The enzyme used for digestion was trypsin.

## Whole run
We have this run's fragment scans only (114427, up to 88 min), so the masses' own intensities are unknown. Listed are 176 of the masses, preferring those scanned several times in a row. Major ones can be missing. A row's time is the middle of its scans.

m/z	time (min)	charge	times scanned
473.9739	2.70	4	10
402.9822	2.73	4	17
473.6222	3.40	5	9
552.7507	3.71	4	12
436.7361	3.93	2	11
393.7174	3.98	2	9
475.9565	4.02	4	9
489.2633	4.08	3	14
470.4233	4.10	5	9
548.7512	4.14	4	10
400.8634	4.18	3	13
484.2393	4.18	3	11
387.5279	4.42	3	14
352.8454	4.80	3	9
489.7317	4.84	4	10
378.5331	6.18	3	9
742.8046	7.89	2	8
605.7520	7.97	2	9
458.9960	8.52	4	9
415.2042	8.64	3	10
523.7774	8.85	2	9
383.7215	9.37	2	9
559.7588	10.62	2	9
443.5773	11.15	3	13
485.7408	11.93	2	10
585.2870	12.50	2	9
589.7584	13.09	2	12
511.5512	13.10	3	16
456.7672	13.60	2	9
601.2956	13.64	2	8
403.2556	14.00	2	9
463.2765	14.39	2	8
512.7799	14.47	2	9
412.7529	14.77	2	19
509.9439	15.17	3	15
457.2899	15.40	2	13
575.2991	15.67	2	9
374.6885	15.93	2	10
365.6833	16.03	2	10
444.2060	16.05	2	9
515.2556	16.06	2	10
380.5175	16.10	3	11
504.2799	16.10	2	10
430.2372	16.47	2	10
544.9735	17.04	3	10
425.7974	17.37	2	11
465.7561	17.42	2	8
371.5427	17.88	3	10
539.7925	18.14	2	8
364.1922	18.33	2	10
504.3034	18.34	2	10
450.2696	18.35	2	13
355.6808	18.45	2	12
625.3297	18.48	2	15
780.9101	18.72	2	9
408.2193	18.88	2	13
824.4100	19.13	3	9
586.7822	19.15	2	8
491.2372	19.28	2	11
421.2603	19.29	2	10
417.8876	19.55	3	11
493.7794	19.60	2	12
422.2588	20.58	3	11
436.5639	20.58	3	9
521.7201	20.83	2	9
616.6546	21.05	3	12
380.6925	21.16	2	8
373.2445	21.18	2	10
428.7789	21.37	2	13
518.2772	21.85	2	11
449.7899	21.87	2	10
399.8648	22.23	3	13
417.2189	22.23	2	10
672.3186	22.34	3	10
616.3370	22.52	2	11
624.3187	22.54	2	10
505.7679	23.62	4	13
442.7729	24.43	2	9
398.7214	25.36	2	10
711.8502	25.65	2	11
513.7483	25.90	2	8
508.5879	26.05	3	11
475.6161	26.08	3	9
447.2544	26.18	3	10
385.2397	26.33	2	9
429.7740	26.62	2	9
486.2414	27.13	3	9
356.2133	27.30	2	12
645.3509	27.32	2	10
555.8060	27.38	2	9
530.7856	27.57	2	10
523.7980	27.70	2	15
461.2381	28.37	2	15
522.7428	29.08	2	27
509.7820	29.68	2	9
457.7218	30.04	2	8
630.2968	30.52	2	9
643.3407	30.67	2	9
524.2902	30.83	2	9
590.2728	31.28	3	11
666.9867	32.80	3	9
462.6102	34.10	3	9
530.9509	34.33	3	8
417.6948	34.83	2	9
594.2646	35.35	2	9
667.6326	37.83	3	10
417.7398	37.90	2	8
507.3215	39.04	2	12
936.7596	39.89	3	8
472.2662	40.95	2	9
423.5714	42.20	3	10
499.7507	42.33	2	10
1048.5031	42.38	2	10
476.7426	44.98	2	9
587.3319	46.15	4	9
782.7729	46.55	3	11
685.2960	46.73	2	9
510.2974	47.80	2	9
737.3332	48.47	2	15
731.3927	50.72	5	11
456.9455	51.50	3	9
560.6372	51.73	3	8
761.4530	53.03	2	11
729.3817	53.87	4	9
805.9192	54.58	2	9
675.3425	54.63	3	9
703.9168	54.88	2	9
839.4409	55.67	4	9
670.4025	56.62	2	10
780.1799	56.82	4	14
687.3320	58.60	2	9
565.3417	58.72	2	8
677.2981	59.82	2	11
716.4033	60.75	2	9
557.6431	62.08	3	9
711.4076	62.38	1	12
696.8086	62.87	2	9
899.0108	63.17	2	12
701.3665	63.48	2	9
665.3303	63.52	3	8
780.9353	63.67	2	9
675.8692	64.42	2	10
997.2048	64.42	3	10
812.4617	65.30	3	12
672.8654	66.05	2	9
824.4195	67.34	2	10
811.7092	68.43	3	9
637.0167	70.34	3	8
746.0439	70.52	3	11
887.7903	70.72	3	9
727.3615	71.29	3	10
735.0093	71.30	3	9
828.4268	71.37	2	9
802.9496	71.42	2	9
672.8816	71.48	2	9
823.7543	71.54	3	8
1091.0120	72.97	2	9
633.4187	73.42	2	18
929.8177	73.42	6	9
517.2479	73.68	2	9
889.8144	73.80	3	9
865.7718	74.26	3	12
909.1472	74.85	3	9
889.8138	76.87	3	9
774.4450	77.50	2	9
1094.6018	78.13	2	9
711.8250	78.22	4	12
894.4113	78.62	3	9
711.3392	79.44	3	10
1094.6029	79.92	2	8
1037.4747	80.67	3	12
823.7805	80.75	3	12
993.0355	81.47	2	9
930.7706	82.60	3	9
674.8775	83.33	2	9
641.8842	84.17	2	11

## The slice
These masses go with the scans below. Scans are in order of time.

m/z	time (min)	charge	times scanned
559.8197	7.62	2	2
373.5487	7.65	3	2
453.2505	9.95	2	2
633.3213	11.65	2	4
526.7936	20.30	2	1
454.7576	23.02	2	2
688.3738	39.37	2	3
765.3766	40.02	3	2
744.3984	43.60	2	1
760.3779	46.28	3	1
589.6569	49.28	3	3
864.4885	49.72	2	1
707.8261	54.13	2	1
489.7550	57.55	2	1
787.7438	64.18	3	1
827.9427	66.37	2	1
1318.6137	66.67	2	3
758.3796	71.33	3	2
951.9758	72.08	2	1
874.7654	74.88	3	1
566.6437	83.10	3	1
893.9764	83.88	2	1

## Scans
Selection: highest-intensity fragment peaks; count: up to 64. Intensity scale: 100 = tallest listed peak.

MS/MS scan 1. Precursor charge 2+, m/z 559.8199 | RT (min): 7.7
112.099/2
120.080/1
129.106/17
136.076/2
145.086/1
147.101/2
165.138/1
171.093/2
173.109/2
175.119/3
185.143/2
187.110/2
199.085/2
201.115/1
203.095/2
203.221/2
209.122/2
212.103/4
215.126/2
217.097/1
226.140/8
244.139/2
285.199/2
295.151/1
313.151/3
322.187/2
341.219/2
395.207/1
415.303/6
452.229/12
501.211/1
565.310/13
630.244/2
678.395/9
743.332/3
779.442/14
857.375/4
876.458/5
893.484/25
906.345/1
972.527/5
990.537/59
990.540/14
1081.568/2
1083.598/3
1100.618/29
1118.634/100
Peak annotations: 175.119 y_1; 395.207 y_3; 452.229 y_4; 565.310 y_5; 678.395 y_6; 779.442 y_7; 893.484 y_8; 990.537 y_9; 876.458 y_8-NH3; 972.527 y_9-H2O; 322.187 b_3-H2O; 1118.634 precursor; 313.151 internal PNT; 136.076 immonium Y
Putative IDs:
1. KPNTLIGYGR - 99%

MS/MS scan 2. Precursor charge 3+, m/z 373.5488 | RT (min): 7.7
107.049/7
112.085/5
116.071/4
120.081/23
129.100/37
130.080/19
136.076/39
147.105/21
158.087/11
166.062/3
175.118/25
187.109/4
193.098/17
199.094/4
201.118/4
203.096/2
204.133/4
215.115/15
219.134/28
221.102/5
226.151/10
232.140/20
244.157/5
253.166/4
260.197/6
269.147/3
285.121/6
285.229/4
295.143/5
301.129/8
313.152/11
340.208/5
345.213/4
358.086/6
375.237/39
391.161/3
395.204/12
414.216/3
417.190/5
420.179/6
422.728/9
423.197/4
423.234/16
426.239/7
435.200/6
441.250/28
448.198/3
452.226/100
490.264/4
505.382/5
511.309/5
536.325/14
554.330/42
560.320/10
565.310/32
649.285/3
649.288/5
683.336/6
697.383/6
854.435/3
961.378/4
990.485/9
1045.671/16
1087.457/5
The same neutral mass as scan 1, in a different charge state and at about the same time. Shared peaks include scan 1's y_1, y_3, y_4 and y_5.
Peak annotations: 175.118 y_1; 232.140 y_2; 395.204 y_3; 452.226 y_4; 565.310 y_5; 441.250 b_4; 554.330 b_5; 215.115 y_2-NH3; 435.200 y_4-NH3; 423.234 b_4-H2O; 536.325 b_5-H2O; 313.152 internal PNT; 112.085 immonium R-NH3; 136.076 immonium Y
Putative IDs:
1. KPNTLIGYGR - 99%

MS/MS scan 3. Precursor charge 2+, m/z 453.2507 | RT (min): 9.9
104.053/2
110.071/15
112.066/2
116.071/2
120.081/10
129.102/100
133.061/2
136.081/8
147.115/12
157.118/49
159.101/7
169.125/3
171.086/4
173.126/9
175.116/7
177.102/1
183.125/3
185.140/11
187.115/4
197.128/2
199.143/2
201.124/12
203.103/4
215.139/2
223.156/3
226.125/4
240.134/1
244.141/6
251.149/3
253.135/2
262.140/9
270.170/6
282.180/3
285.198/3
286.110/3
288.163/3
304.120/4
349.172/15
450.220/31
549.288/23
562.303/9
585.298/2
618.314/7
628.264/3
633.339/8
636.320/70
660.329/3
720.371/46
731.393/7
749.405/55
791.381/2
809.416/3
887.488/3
Peak annotations: 147.115 y_1; 262.140 y_2; 349.172 y_3; 450.220 y_4; 549.288 y_5; 636.320 y_6; 749.405 y_7; 618.314 y_6-H2O; 731.393 y_7-H2O; 129.102 a_2; 201.124 internal LS
Putative IDs:
1. GVLSVTSDK - 99%

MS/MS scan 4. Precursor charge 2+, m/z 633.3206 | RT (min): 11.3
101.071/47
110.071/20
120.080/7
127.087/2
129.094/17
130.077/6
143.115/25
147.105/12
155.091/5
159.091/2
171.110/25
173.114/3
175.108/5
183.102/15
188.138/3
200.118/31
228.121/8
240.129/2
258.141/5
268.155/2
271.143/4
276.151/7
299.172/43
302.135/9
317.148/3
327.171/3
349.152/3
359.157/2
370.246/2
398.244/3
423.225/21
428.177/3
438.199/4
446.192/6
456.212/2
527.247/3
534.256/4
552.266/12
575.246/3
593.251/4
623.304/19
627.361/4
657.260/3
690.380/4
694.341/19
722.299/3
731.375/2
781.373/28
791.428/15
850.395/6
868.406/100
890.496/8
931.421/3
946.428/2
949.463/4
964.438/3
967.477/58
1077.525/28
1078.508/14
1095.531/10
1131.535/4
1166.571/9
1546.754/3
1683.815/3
Peak annotations: 423.225 y_3; 552.266 y_4; 623.304 y_5; 694.341 y_6; 781.373 y_7; 868.406 y_8; 967.477 y_9; 1095.531 y_10; 1166.571 y_11; 299.172 b_3; 398.244 b_4; 534.256 y_4-H2O; 850.395 y_8-H2O; 949.463 y_9-H2O; 1077.525 y_10-H2O; 1078.508 y_10-NH3; 370.246 a_4; 317.148 internal SSAA; 359.157 internal SAAE; 101.071 immonium Q; 120.080 immonium F
Putative IDs:
1. VAQVSSAAEFEK - 99%
Looks chimeric with: ITHEQDFHVTSETVVR (3+, m/z 633.32): 690.380 y_6; 791.428 y_7; 890.496 y_8; 1546.754 y_13; 1683.815 y_14

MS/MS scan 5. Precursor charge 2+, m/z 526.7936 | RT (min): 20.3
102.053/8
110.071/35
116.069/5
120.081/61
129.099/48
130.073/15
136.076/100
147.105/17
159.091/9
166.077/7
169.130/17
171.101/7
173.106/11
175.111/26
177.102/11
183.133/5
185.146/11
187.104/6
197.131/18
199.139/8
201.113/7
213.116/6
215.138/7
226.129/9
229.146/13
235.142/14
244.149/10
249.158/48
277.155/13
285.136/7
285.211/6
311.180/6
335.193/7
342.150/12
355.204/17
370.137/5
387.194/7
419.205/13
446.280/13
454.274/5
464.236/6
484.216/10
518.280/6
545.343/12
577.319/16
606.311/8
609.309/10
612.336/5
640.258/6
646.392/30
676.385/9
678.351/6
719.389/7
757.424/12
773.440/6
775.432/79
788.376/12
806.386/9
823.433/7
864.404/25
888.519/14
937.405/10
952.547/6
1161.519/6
Peak annotations: 446.280 y_4; 545.343 y_5; 646.392 y_6; 775.432 y_7; 888.519 y_8; 277.155 b_2; 606.311 b_5; 757.424 y_7-H2O; 249.158 a_2; 136.076 immonium Y
Putative IDs:
1. YLETVSAIR selected as M+1 - 99%

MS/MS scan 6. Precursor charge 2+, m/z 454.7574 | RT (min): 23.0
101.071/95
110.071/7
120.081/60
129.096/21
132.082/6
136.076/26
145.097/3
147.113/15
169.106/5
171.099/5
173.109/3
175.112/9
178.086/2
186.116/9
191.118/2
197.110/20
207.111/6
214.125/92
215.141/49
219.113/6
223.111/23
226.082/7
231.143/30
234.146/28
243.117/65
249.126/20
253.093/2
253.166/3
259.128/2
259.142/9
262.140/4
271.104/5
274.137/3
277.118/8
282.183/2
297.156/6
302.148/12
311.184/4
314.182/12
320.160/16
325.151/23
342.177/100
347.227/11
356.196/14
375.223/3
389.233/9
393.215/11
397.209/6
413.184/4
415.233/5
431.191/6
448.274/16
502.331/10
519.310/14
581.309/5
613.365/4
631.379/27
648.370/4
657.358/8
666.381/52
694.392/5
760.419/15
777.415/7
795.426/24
Peak annotations: 147.113 y_1; 234.146 y_2; 347.227 y_3; 448.274 y_4; 519.310 y_5; 666.381 y_6; 795.426 y_7; 648.370 y_6-H2O; 777.415 y_7-H2O; 657.358 b_6-H2O; 215.141 a_2; 302.148 internal FAT-H2O; 320.160 internal FAT; 120.081 immonium F
Putative IDs:
1. LEFATISK - 99%

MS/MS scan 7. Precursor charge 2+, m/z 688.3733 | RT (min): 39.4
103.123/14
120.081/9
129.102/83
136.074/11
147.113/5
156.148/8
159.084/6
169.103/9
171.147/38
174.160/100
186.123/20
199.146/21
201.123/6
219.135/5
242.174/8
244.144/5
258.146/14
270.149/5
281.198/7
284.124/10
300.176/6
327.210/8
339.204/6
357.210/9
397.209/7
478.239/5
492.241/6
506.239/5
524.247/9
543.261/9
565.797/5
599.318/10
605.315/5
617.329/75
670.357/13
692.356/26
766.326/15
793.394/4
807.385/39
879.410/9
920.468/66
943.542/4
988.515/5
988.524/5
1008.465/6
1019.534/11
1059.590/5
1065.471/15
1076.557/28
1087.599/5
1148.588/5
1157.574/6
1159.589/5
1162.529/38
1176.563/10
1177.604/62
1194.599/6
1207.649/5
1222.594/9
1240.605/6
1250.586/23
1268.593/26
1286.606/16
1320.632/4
Peak annotations: 492.241 y_4; 692.356 y_6; 807.385 y_7; 920.468 y_8; 1019.534 y_9; 1076.557 y_10; 1177.604 y_11; 199.146 b_2; 357.210 b_4; 1159.589 y_11-H2O; 339.204 b_4-H2O; 171.147 a_2; 258.146 internal VTG
Putative IDs:
1. VVTGVLDSLETSR - 99%

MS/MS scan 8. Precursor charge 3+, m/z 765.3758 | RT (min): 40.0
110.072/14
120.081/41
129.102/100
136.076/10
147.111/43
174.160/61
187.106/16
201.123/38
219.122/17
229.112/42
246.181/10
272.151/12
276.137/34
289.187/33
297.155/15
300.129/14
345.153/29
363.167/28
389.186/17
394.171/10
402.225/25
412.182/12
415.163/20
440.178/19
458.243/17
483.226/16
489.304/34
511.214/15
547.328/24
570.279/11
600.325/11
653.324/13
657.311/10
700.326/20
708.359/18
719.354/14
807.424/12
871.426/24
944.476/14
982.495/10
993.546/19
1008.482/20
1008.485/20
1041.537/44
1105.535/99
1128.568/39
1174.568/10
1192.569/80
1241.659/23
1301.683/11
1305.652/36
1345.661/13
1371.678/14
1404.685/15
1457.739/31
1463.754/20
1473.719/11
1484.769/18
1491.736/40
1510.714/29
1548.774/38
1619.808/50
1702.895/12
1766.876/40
Peak annotations: 147.111 y_1; 246.181 y_2; 708.359 y_6; 871.426 y_7; 1008.482 y_8; 1105.535 y_9; 1192.569 y_10; 1305.652 y_11; 653.324 y_11²⁺; 1491.736 y_13; 1548.774 y_14; 1619.808 y_15; 1766.876 y_16; 129.102 y_1-H2O; 807.424 y_7-CH4SO; 1041.537 y_9-CH4SO; 1128.568 y_10-CH4SO; 1174.568 y_10-H2O; 1241.659 y_11-CH4SO; 1484.769 y_14-CH4SO; 440.178 b_5-NH3; 511.214 b_6-NH3; 201.123 a_2; 187.106 internal SV; 276.137 internal FAG; 300.129 internal GGNA; 363.167 internal FAGS; 110.072 immonium H; 120.081 immonium F; 136.076 immonium Y
Putative IDs:
1. LDGGNAFAGSVISPHYDSM[+15.9949]LVK - 99%

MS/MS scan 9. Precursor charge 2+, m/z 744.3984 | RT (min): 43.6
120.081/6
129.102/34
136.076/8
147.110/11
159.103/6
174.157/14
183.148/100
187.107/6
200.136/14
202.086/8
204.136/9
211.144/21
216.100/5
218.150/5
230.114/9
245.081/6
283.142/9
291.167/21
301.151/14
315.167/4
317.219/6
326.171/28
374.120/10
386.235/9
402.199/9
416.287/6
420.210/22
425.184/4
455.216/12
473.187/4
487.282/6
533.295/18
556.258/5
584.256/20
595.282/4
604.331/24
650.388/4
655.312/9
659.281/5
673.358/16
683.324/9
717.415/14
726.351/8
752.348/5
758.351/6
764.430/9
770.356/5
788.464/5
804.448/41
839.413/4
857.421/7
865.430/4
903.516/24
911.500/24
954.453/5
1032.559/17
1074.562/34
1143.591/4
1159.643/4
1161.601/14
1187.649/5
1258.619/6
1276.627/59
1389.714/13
Peak annotations: 218.150 y_2; 317.219 y_3; 416.287 y_4; 650.388 y_6; 764.430 y_7; 911.500 y_8; 1074.562 y_9; 1187.649 y_10; 187.107 b_2; 301.151 b_3; 129.102 y_1-H2O; 283.142 b_3-H2O; 120.081 immonium F; 136.076 immonium Y
Putative IDs:
1. VSNIYFNYAVVAK - 99%

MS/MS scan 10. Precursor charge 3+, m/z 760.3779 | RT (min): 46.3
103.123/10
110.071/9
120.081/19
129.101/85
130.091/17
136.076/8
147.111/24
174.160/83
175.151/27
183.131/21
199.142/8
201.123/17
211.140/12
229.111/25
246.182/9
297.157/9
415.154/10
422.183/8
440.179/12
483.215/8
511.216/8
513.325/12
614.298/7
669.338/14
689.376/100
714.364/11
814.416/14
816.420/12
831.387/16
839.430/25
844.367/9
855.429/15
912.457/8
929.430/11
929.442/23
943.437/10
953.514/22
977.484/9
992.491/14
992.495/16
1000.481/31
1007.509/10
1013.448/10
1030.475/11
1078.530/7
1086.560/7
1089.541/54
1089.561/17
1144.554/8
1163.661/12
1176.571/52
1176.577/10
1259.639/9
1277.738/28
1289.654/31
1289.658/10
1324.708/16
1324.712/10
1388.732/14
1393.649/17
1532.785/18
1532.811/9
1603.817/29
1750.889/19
Peak annotations: 147.111 y_1; 246.182 y_2; 855.429 y_7; 992.491 y_8; 1089.541 y_9; 1176.571 y_10; 1289.654 y_11; 1388.732 y_12; 1532.785 y_14; 1603.817 y_15; 1750.889 y_16; 129.101 y_1-H2O; 440.179 b_5-NH3; 511.216 b_6-NH3; 201.123 a_2; 110.071 immonium H; 120.081 immonium F; 136.076 immonium Y
Putative IDs:
1. LDGGNAFAGSVISPHYDSMLVK selected as M+1 - 98%

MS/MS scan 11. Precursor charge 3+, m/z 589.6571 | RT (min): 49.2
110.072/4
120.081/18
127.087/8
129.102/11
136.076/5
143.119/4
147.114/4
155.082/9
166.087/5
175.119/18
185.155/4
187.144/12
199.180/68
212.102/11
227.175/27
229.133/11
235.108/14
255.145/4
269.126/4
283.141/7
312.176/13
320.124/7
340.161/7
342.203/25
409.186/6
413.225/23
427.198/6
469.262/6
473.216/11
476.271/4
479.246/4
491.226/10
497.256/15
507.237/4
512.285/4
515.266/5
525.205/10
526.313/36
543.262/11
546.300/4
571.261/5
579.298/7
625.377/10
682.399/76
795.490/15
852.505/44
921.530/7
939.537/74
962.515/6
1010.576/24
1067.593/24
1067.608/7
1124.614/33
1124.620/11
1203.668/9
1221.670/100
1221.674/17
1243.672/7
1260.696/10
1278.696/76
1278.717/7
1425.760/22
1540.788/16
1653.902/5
Peak annotations: 175.119 y_1; 312.176 y_2; 413.225 y_3; 526.313 y_4; 625.377 y_5; 682.399 y_6; 795.490 y_7; 852.505 y_8; 939.537 y_9; 1010.576 y_10; 1067.593 y_11; 1124.620 y_12; 1221.670 y_13; 1278.696 y_14; 1425.760 y_15; 1540.788 y_16; 227.175 b_2; 342.203 b_3; 255.145 y_4-NH3²⁺; 921.530 y_9-H2O; 1203.668 y_13-H2O; 199.180 a_2; 127.087 internal GP-CO; 155.082 internal GP; 212.102 internal GPG; 269.126 internal GPGG; 283.141 internal PGGA; 320.124 internal DFG; 110.072 immonium H; 120.081 immonium F
Putative IDs:
1. ILDFGPGGASGLGVLTHR - 99%

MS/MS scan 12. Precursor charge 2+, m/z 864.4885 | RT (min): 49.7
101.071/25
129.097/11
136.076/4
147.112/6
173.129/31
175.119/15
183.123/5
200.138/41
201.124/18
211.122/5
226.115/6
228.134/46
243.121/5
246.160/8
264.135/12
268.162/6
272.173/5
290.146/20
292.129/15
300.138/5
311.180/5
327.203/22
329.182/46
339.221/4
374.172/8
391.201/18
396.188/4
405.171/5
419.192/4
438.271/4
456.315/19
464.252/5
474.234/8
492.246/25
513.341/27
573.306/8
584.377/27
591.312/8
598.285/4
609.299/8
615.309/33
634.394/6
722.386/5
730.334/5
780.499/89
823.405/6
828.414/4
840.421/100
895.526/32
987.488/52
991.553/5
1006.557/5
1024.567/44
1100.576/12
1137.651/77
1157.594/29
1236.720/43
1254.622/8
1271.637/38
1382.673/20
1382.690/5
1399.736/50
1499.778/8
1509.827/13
Peak annotations: 147.112 y_1; 456.315 y_4; 513.341 y_5; 584.377 y_6; 780.499 y_8; 895.526 y_9; 1024.567 y_10; 1137.651 y_11; 1236.720 y_12; 201.124 b_2; 329.182 b_3; 492.246 b_4; 591.312 b_5; 1006.557 y_10-H2O; 1509.827 y_14-H2O; 474.234 b_4-H2O; 573.306 b_5-H2O; 173.129 a_2; 464.252 a_4; 264.135 internal QY-CO; 292.129 internal QY; 391.201 internal VQY; 101.071 immonium Q; 136.076 immonium Y
Putative IDs:
1. TVQYVLEDPVAGPLVK - 90%
Looks chimeric with: NLVQNGLFPQPLDDR (2+, m/z 863.45): 175.119 y_1; 228.134 b_2; 290.146 y_2; 327.203 b_3; 405.171 y_3; 615.309 y_5; 840.421 y_7; 987.488 y_8; 1100.576 y_9; 1157.594 y_10; 1271.637 y_11

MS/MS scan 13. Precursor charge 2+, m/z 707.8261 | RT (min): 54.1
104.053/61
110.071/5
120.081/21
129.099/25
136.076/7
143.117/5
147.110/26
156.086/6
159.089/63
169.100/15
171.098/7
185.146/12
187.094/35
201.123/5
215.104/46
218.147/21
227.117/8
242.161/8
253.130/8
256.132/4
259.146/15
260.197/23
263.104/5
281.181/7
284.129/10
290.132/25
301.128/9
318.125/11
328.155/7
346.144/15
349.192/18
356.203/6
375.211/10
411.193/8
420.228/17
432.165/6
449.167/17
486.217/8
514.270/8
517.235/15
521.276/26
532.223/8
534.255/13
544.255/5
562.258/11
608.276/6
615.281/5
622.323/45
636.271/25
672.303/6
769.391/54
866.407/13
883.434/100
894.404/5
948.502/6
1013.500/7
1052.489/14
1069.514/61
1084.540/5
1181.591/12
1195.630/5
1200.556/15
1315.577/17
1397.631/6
Peak annotations: 218.147 y_2; 349.192 y_3; 420.228 y_4; 521.276 y_5; 622.323 y_6; 769.391 y_7; 883.434 y_8; 1069.514 y_9; 1200.556 y_10; 1315.577 y_11; 215.104 b_2; 346.144 b_3; 532.223 b_4; 201.123 y_2-NH3; 866.407 y_8-NH3; 1052.489 y_9-NH3; 290.132 internal MW-CO; 301.128 internal WN; 318.125 internal MW; 104.053 immonium M; 120.081 immonium F
Putative IDs:
1. VDMWNFTTAMAK - 99%

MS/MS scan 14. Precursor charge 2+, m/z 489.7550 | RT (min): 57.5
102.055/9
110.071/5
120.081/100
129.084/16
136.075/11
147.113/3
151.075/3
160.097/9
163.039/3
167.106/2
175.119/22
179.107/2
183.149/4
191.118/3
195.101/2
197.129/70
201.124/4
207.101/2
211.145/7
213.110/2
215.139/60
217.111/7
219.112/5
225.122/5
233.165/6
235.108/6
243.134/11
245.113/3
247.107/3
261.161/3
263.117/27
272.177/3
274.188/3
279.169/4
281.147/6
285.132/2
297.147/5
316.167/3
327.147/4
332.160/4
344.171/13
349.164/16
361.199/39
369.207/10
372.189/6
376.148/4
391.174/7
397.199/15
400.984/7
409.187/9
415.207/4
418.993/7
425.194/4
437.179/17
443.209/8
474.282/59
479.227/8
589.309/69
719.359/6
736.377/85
Peak annotations: 175.119 y_1; 361.199 y_2; 474.282 y_3; 589.309 y_4; 736.377 y_5; 243.134 b_2; 344.171 y_2-NH3; 225.122 b_2-H2O; 372.189 b_3-H2O; 102.055 a_1; 215.139 a_2; 233.165 internal LF-CO; 261.161 internal LF; 120.081 immonium F
Putative IDs:
1. ELFDIWR - 98%

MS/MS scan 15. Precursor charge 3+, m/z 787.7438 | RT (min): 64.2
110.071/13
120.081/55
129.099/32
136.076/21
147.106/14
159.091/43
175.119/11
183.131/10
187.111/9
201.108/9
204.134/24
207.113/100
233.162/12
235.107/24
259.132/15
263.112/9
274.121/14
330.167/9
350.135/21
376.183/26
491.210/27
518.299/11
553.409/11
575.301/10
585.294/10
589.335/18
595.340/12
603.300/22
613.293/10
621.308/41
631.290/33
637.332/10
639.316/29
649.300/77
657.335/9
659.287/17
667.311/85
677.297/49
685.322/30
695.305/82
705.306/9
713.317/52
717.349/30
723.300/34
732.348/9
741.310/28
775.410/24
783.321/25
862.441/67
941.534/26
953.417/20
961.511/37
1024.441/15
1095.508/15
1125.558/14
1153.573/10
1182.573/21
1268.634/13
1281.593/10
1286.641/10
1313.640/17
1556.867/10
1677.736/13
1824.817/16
Peak annotations: 175.119 y_1; 518.299 y_4; 589.335 y_5; 775.410 y_6; 862.441 y_7; 961.511 y_8; 1182.573 b_11-NH3; 159.091 immonium W
Putative IDs:
1. KNELLQEATDGSLVSWALTER selected as M+1 - 90%

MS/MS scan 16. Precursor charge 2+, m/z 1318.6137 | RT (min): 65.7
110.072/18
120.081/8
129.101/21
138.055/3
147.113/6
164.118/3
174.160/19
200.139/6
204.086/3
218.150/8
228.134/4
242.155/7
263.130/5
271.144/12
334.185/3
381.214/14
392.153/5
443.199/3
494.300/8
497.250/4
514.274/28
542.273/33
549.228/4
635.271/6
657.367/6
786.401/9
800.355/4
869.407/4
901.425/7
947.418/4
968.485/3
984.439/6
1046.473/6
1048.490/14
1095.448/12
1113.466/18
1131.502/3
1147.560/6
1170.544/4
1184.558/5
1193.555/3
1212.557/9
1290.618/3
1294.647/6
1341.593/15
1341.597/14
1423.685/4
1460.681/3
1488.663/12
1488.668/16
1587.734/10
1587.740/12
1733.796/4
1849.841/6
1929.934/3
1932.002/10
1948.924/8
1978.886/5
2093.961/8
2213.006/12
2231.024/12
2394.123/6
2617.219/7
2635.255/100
Peak annotations: 147.113 y_1; 218.150 y_2; 381.214 y_3; 494.300 y_4; 657.367 y_5; 786.401 y_6; 901.425 y_7; 1048.490 y_8; 1147.560 y_9; 1294.647 y_10; 1423.685 y_11; 2093.961 y_17; 2231.024 y_18; 2394.123 y_19; 542.273 b_5; 869.407 b_8; 984.439 b_9; 1113.466 b_10; 1212.557 b_11; 1341.597 b_12; 1488.663 b_13; 1587.734 b_14; 1849.841 b_16; 1978.886 b_17; 129.101 y_1-H2O; 200.139 y_2-H2O; 2213.006 y_18-H2O; 514.274 a_5; 1184.558 a_11; 110.072 immonium H; 120.081 immonium F
Putative IDs:
1. VAAYHPETDEVEFVFDEYLYAK selected as M+1 - 99%

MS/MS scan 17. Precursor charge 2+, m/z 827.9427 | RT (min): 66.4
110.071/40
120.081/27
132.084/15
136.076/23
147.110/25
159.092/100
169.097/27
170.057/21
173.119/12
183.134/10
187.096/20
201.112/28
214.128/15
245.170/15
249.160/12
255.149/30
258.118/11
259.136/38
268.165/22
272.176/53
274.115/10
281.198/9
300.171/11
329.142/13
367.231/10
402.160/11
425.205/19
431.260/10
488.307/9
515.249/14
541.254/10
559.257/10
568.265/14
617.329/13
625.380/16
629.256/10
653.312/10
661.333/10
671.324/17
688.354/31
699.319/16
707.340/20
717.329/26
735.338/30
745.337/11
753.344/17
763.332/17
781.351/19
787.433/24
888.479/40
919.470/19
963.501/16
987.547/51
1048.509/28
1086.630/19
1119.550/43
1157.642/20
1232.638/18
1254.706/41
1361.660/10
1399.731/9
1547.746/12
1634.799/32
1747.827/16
Peak annotations: 147.110 y_1; 431.260 y_4; 617.329 y_6; 688.354 y_7; 787.433 y_8; 888.479 y_9; 987.547 y_10; 1086.630 y_11; 1157.642 y_12; 1254.706 y_13; 671.324 y_7-NH3; 268.165 internal PAV; 367.231 internal PAVV; 159.092 immonium W
Putative IDs:
1. VDWPAVVTVAADLGNK - 99%

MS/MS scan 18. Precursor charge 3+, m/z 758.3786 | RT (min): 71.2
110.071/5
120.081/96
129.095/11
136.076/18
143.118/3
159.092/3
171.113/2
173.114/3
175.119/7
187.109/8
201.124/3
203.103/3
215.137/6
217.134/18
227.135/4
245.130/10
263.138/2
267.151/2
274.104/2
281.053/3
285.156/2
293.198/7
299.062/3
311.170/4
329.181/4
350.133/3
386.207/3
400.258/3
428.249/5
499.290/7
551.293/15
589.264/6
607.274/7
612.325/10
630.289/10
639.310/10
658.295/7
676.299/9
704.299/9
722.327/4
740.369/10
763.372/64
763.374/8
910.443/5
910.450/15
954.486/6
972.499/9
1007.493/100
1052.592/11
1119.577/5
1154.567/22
Peak annotations: 175.119 y_1; 551.293 y_4; 763.374 y_6; 910.443 y_7; 1007.493 y_8; 1154.567 y_9; 215.137 b_2; 329.181 b_3; 428.249 b_4; 499.290 b_5; 972.499 b_10; 1119.577 b_11; 311.170 b_3-H2O; 954.486 b_10-H2O; 400.258 a_4; 143.118 internal VA-CO; 171.113 internal VA; 201.124 internal LS; 217.134 internal FP-CO; 245.130 internal FP; 263.138 internal VY; 274.104 internal SDA; 285.156 internal NVA; 589.264 internal PDNVY; 120.081 immonium F; 136.076 immonium Y
Putative IDs:
1. LTNVALSSDAFFPFPDNVYR - 99%

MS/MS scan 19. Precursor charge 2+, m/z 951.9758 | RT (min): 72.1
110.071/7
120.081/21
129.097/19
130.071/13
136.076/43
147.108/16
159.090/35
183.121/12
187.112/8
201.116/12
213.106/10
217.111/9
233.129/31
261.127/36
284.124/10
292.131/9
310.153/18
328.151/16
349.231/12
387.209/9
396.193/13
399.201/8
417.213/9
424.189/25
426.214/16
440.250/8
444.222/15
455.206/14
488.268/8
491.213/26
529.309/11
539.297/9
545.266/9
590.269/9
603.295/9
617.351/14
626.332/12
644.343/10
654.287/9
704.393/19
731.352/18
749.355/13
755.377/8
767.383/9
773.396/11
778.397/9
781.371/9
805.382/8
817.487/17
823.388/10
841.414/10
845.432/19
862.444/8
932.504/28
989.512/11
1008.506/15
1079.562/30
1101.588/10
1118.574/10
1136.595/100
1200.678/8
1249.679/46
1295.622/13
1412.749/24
Peak annotations: 704.393 y_6; 932.504 y_8; 1136.595 y_10; 1249.679 y_11; 1412.749 y_12; 328.151 b_3; 491.213 b_4; 1118.574 y_10-H2O; 749.355 b_6-H2O; 424.189 internal PYY; 120.081 immonium F; 136.076 immonium Y
Putative IDs:
1. [+42.0106]-STPYYLGFDLSTQQLK - 99%

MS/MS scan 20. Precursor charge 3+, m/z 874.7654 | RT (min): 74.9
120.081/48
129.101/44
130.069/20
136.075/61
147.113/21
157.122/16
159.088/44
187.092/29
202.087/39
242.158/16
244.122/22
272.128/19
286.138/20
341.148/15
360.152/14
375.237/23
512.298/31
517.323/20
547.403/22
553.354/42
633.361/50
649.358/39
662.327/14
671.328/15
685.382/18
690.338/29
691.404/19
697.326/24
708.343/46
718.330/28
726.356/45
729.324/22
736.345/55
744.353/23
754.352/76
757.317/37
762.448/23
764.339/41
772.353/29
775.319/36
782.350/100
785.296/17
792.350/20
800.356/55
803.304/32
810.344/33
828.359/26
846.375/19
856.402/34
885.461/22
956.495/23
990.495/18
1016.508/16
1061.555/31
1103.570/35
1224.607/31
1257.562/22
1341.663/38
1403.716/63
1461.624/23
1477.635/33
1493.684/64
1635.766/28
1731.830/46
Peak annotations: 147.113 y_1; 633.361 y_5; 990.495 y_8; 1061.555 y_9; 1224.607 y_10; 286.138 b_3; 856.402 b_9; 129.101 y_1-H2O; 120.081 immonium F; 136.075 immonium Y
Putative IDs:
1. GEVIAEAGEGEEIIYAELDPEFIK selected as M+1 - 90%

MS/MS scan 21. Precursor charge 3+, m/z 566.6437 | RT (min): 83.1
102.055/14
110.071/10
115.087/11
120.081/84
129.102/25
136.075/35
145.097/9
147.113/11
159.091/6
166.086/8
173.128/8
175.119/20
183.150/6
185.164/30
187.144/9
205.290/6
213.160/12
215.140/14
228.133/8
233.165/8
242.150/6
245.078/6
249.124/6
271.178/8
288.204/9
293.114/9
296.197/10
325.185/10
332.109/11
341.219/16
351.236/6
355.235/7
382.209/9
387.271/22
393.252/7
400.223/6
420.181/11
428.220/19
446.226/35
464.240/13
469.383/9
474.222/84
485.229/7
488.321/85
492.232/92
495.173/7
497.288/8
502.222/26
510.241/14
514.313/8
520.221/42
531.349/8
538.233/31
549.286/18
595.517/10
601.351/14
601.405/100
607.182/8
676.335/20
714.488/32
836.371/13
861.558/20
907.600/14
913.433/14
Peak annotations: 175.119 y_1; 288.204 y_2; 387.271 y_3; 488.321 y_4; 601.405 y_5; 714.488 y_6; 861.558 y_7; 213.160 b_2; 836.371 b_7; 271.178 y_2-NH3; 185.164 a_2; 332.109 internal SDE; 495.173 internal SDEY; 102.055 immonium E; 120.081 immonium F; 136.075 immonium Y
Putative IDs:
1. VLSDEYEFIITVLR selected as M+1 - 99%

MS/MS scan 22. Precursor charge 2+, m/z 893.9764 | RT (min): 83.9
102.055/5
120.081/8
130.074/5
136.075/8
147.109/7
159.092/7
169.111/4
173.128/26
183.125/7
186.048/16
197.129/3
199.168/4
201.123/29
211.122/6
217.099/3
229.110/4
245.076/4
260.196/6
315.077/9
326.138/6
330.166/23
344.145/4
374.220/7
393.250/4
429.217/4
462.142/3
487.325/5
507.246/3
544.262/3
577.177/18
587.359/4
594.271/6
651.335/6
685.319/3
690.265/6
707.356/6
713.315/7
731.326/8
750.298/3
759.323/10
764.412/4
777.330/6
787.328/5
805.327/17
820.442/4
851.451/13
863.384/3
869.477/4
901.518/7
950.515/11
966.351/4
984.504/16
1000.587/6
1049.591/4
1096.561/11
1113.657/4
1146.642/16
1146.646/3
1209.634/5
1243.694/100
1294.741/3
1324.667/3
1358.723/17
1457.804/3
Peak annotations: 260.196 y_2; 651.335 y_5; 764.412 y_6; 851.451 y_7; 950.515 y_8; 1049.591 y_9; 1146.642 y_10; 1243.694 y_11; 1358.723 y_12; 201.123 b_2; 330.166 b_3; 544.262 b_5; 173.128 a_2; 197.129 internal PV; 245.076 internal ED; 326.138 internal EVD-H2O; 344.145 internal EVD; 393.250 internal PPVV; 102.055 immonium E; 120.081 immonium F
Putative IDs:
1. SLEVDPPVVSLFEDLK - 99%

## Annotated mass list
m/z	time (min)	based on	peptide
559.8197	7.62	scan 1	KPNTLIGYGR
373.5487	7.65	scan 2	KPNTLIGYGR
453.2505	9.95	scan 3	GVLSVTSDK
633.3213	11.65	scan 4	VAQVSSAAEFEK
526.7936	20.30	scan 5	YLETVSAIR selected as M+1
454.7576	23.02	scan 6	LEFATISK
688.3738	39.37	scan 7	VVTGVLDSLETSR
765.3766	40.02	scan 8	LDGGNAFAGSVISPHYDSM[+15.9949]LVK
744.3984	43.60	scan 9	VSNIYFNYAVVAK
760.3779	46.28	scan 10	LDGGNAFAGSVISPHYDSMLVK selected as M+1
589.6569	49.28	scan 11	ILDFGPGGASGLGVLTHR
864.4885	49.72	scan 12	TVQYVLEDPVAGPLVK
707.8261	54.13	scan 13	VDMWNFTTAMAK
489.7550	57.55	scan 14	ELFDIWR
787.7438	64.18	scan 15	KNELLQEATDGSLVSWALTER selected as M+1
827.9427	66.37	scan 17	VDWPAVVTVAADLGNK
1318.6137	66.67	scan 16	VAAYHPETDEVEFVFDEYLYAK selected as M+1
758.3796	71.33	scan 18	LTNVALSSDAFFPFPDNVYR
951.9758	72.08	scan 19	[+42.0106]-STPYYLGFDLSTQQLK
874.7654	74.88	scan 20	GEVIAEAGEGEEIIYAELDPEFIK selected as M+1
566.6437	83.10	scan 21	VLSDEYEFIITVLR selected as M+1
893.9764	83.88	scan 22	SLEVDPPVVSLFEDLK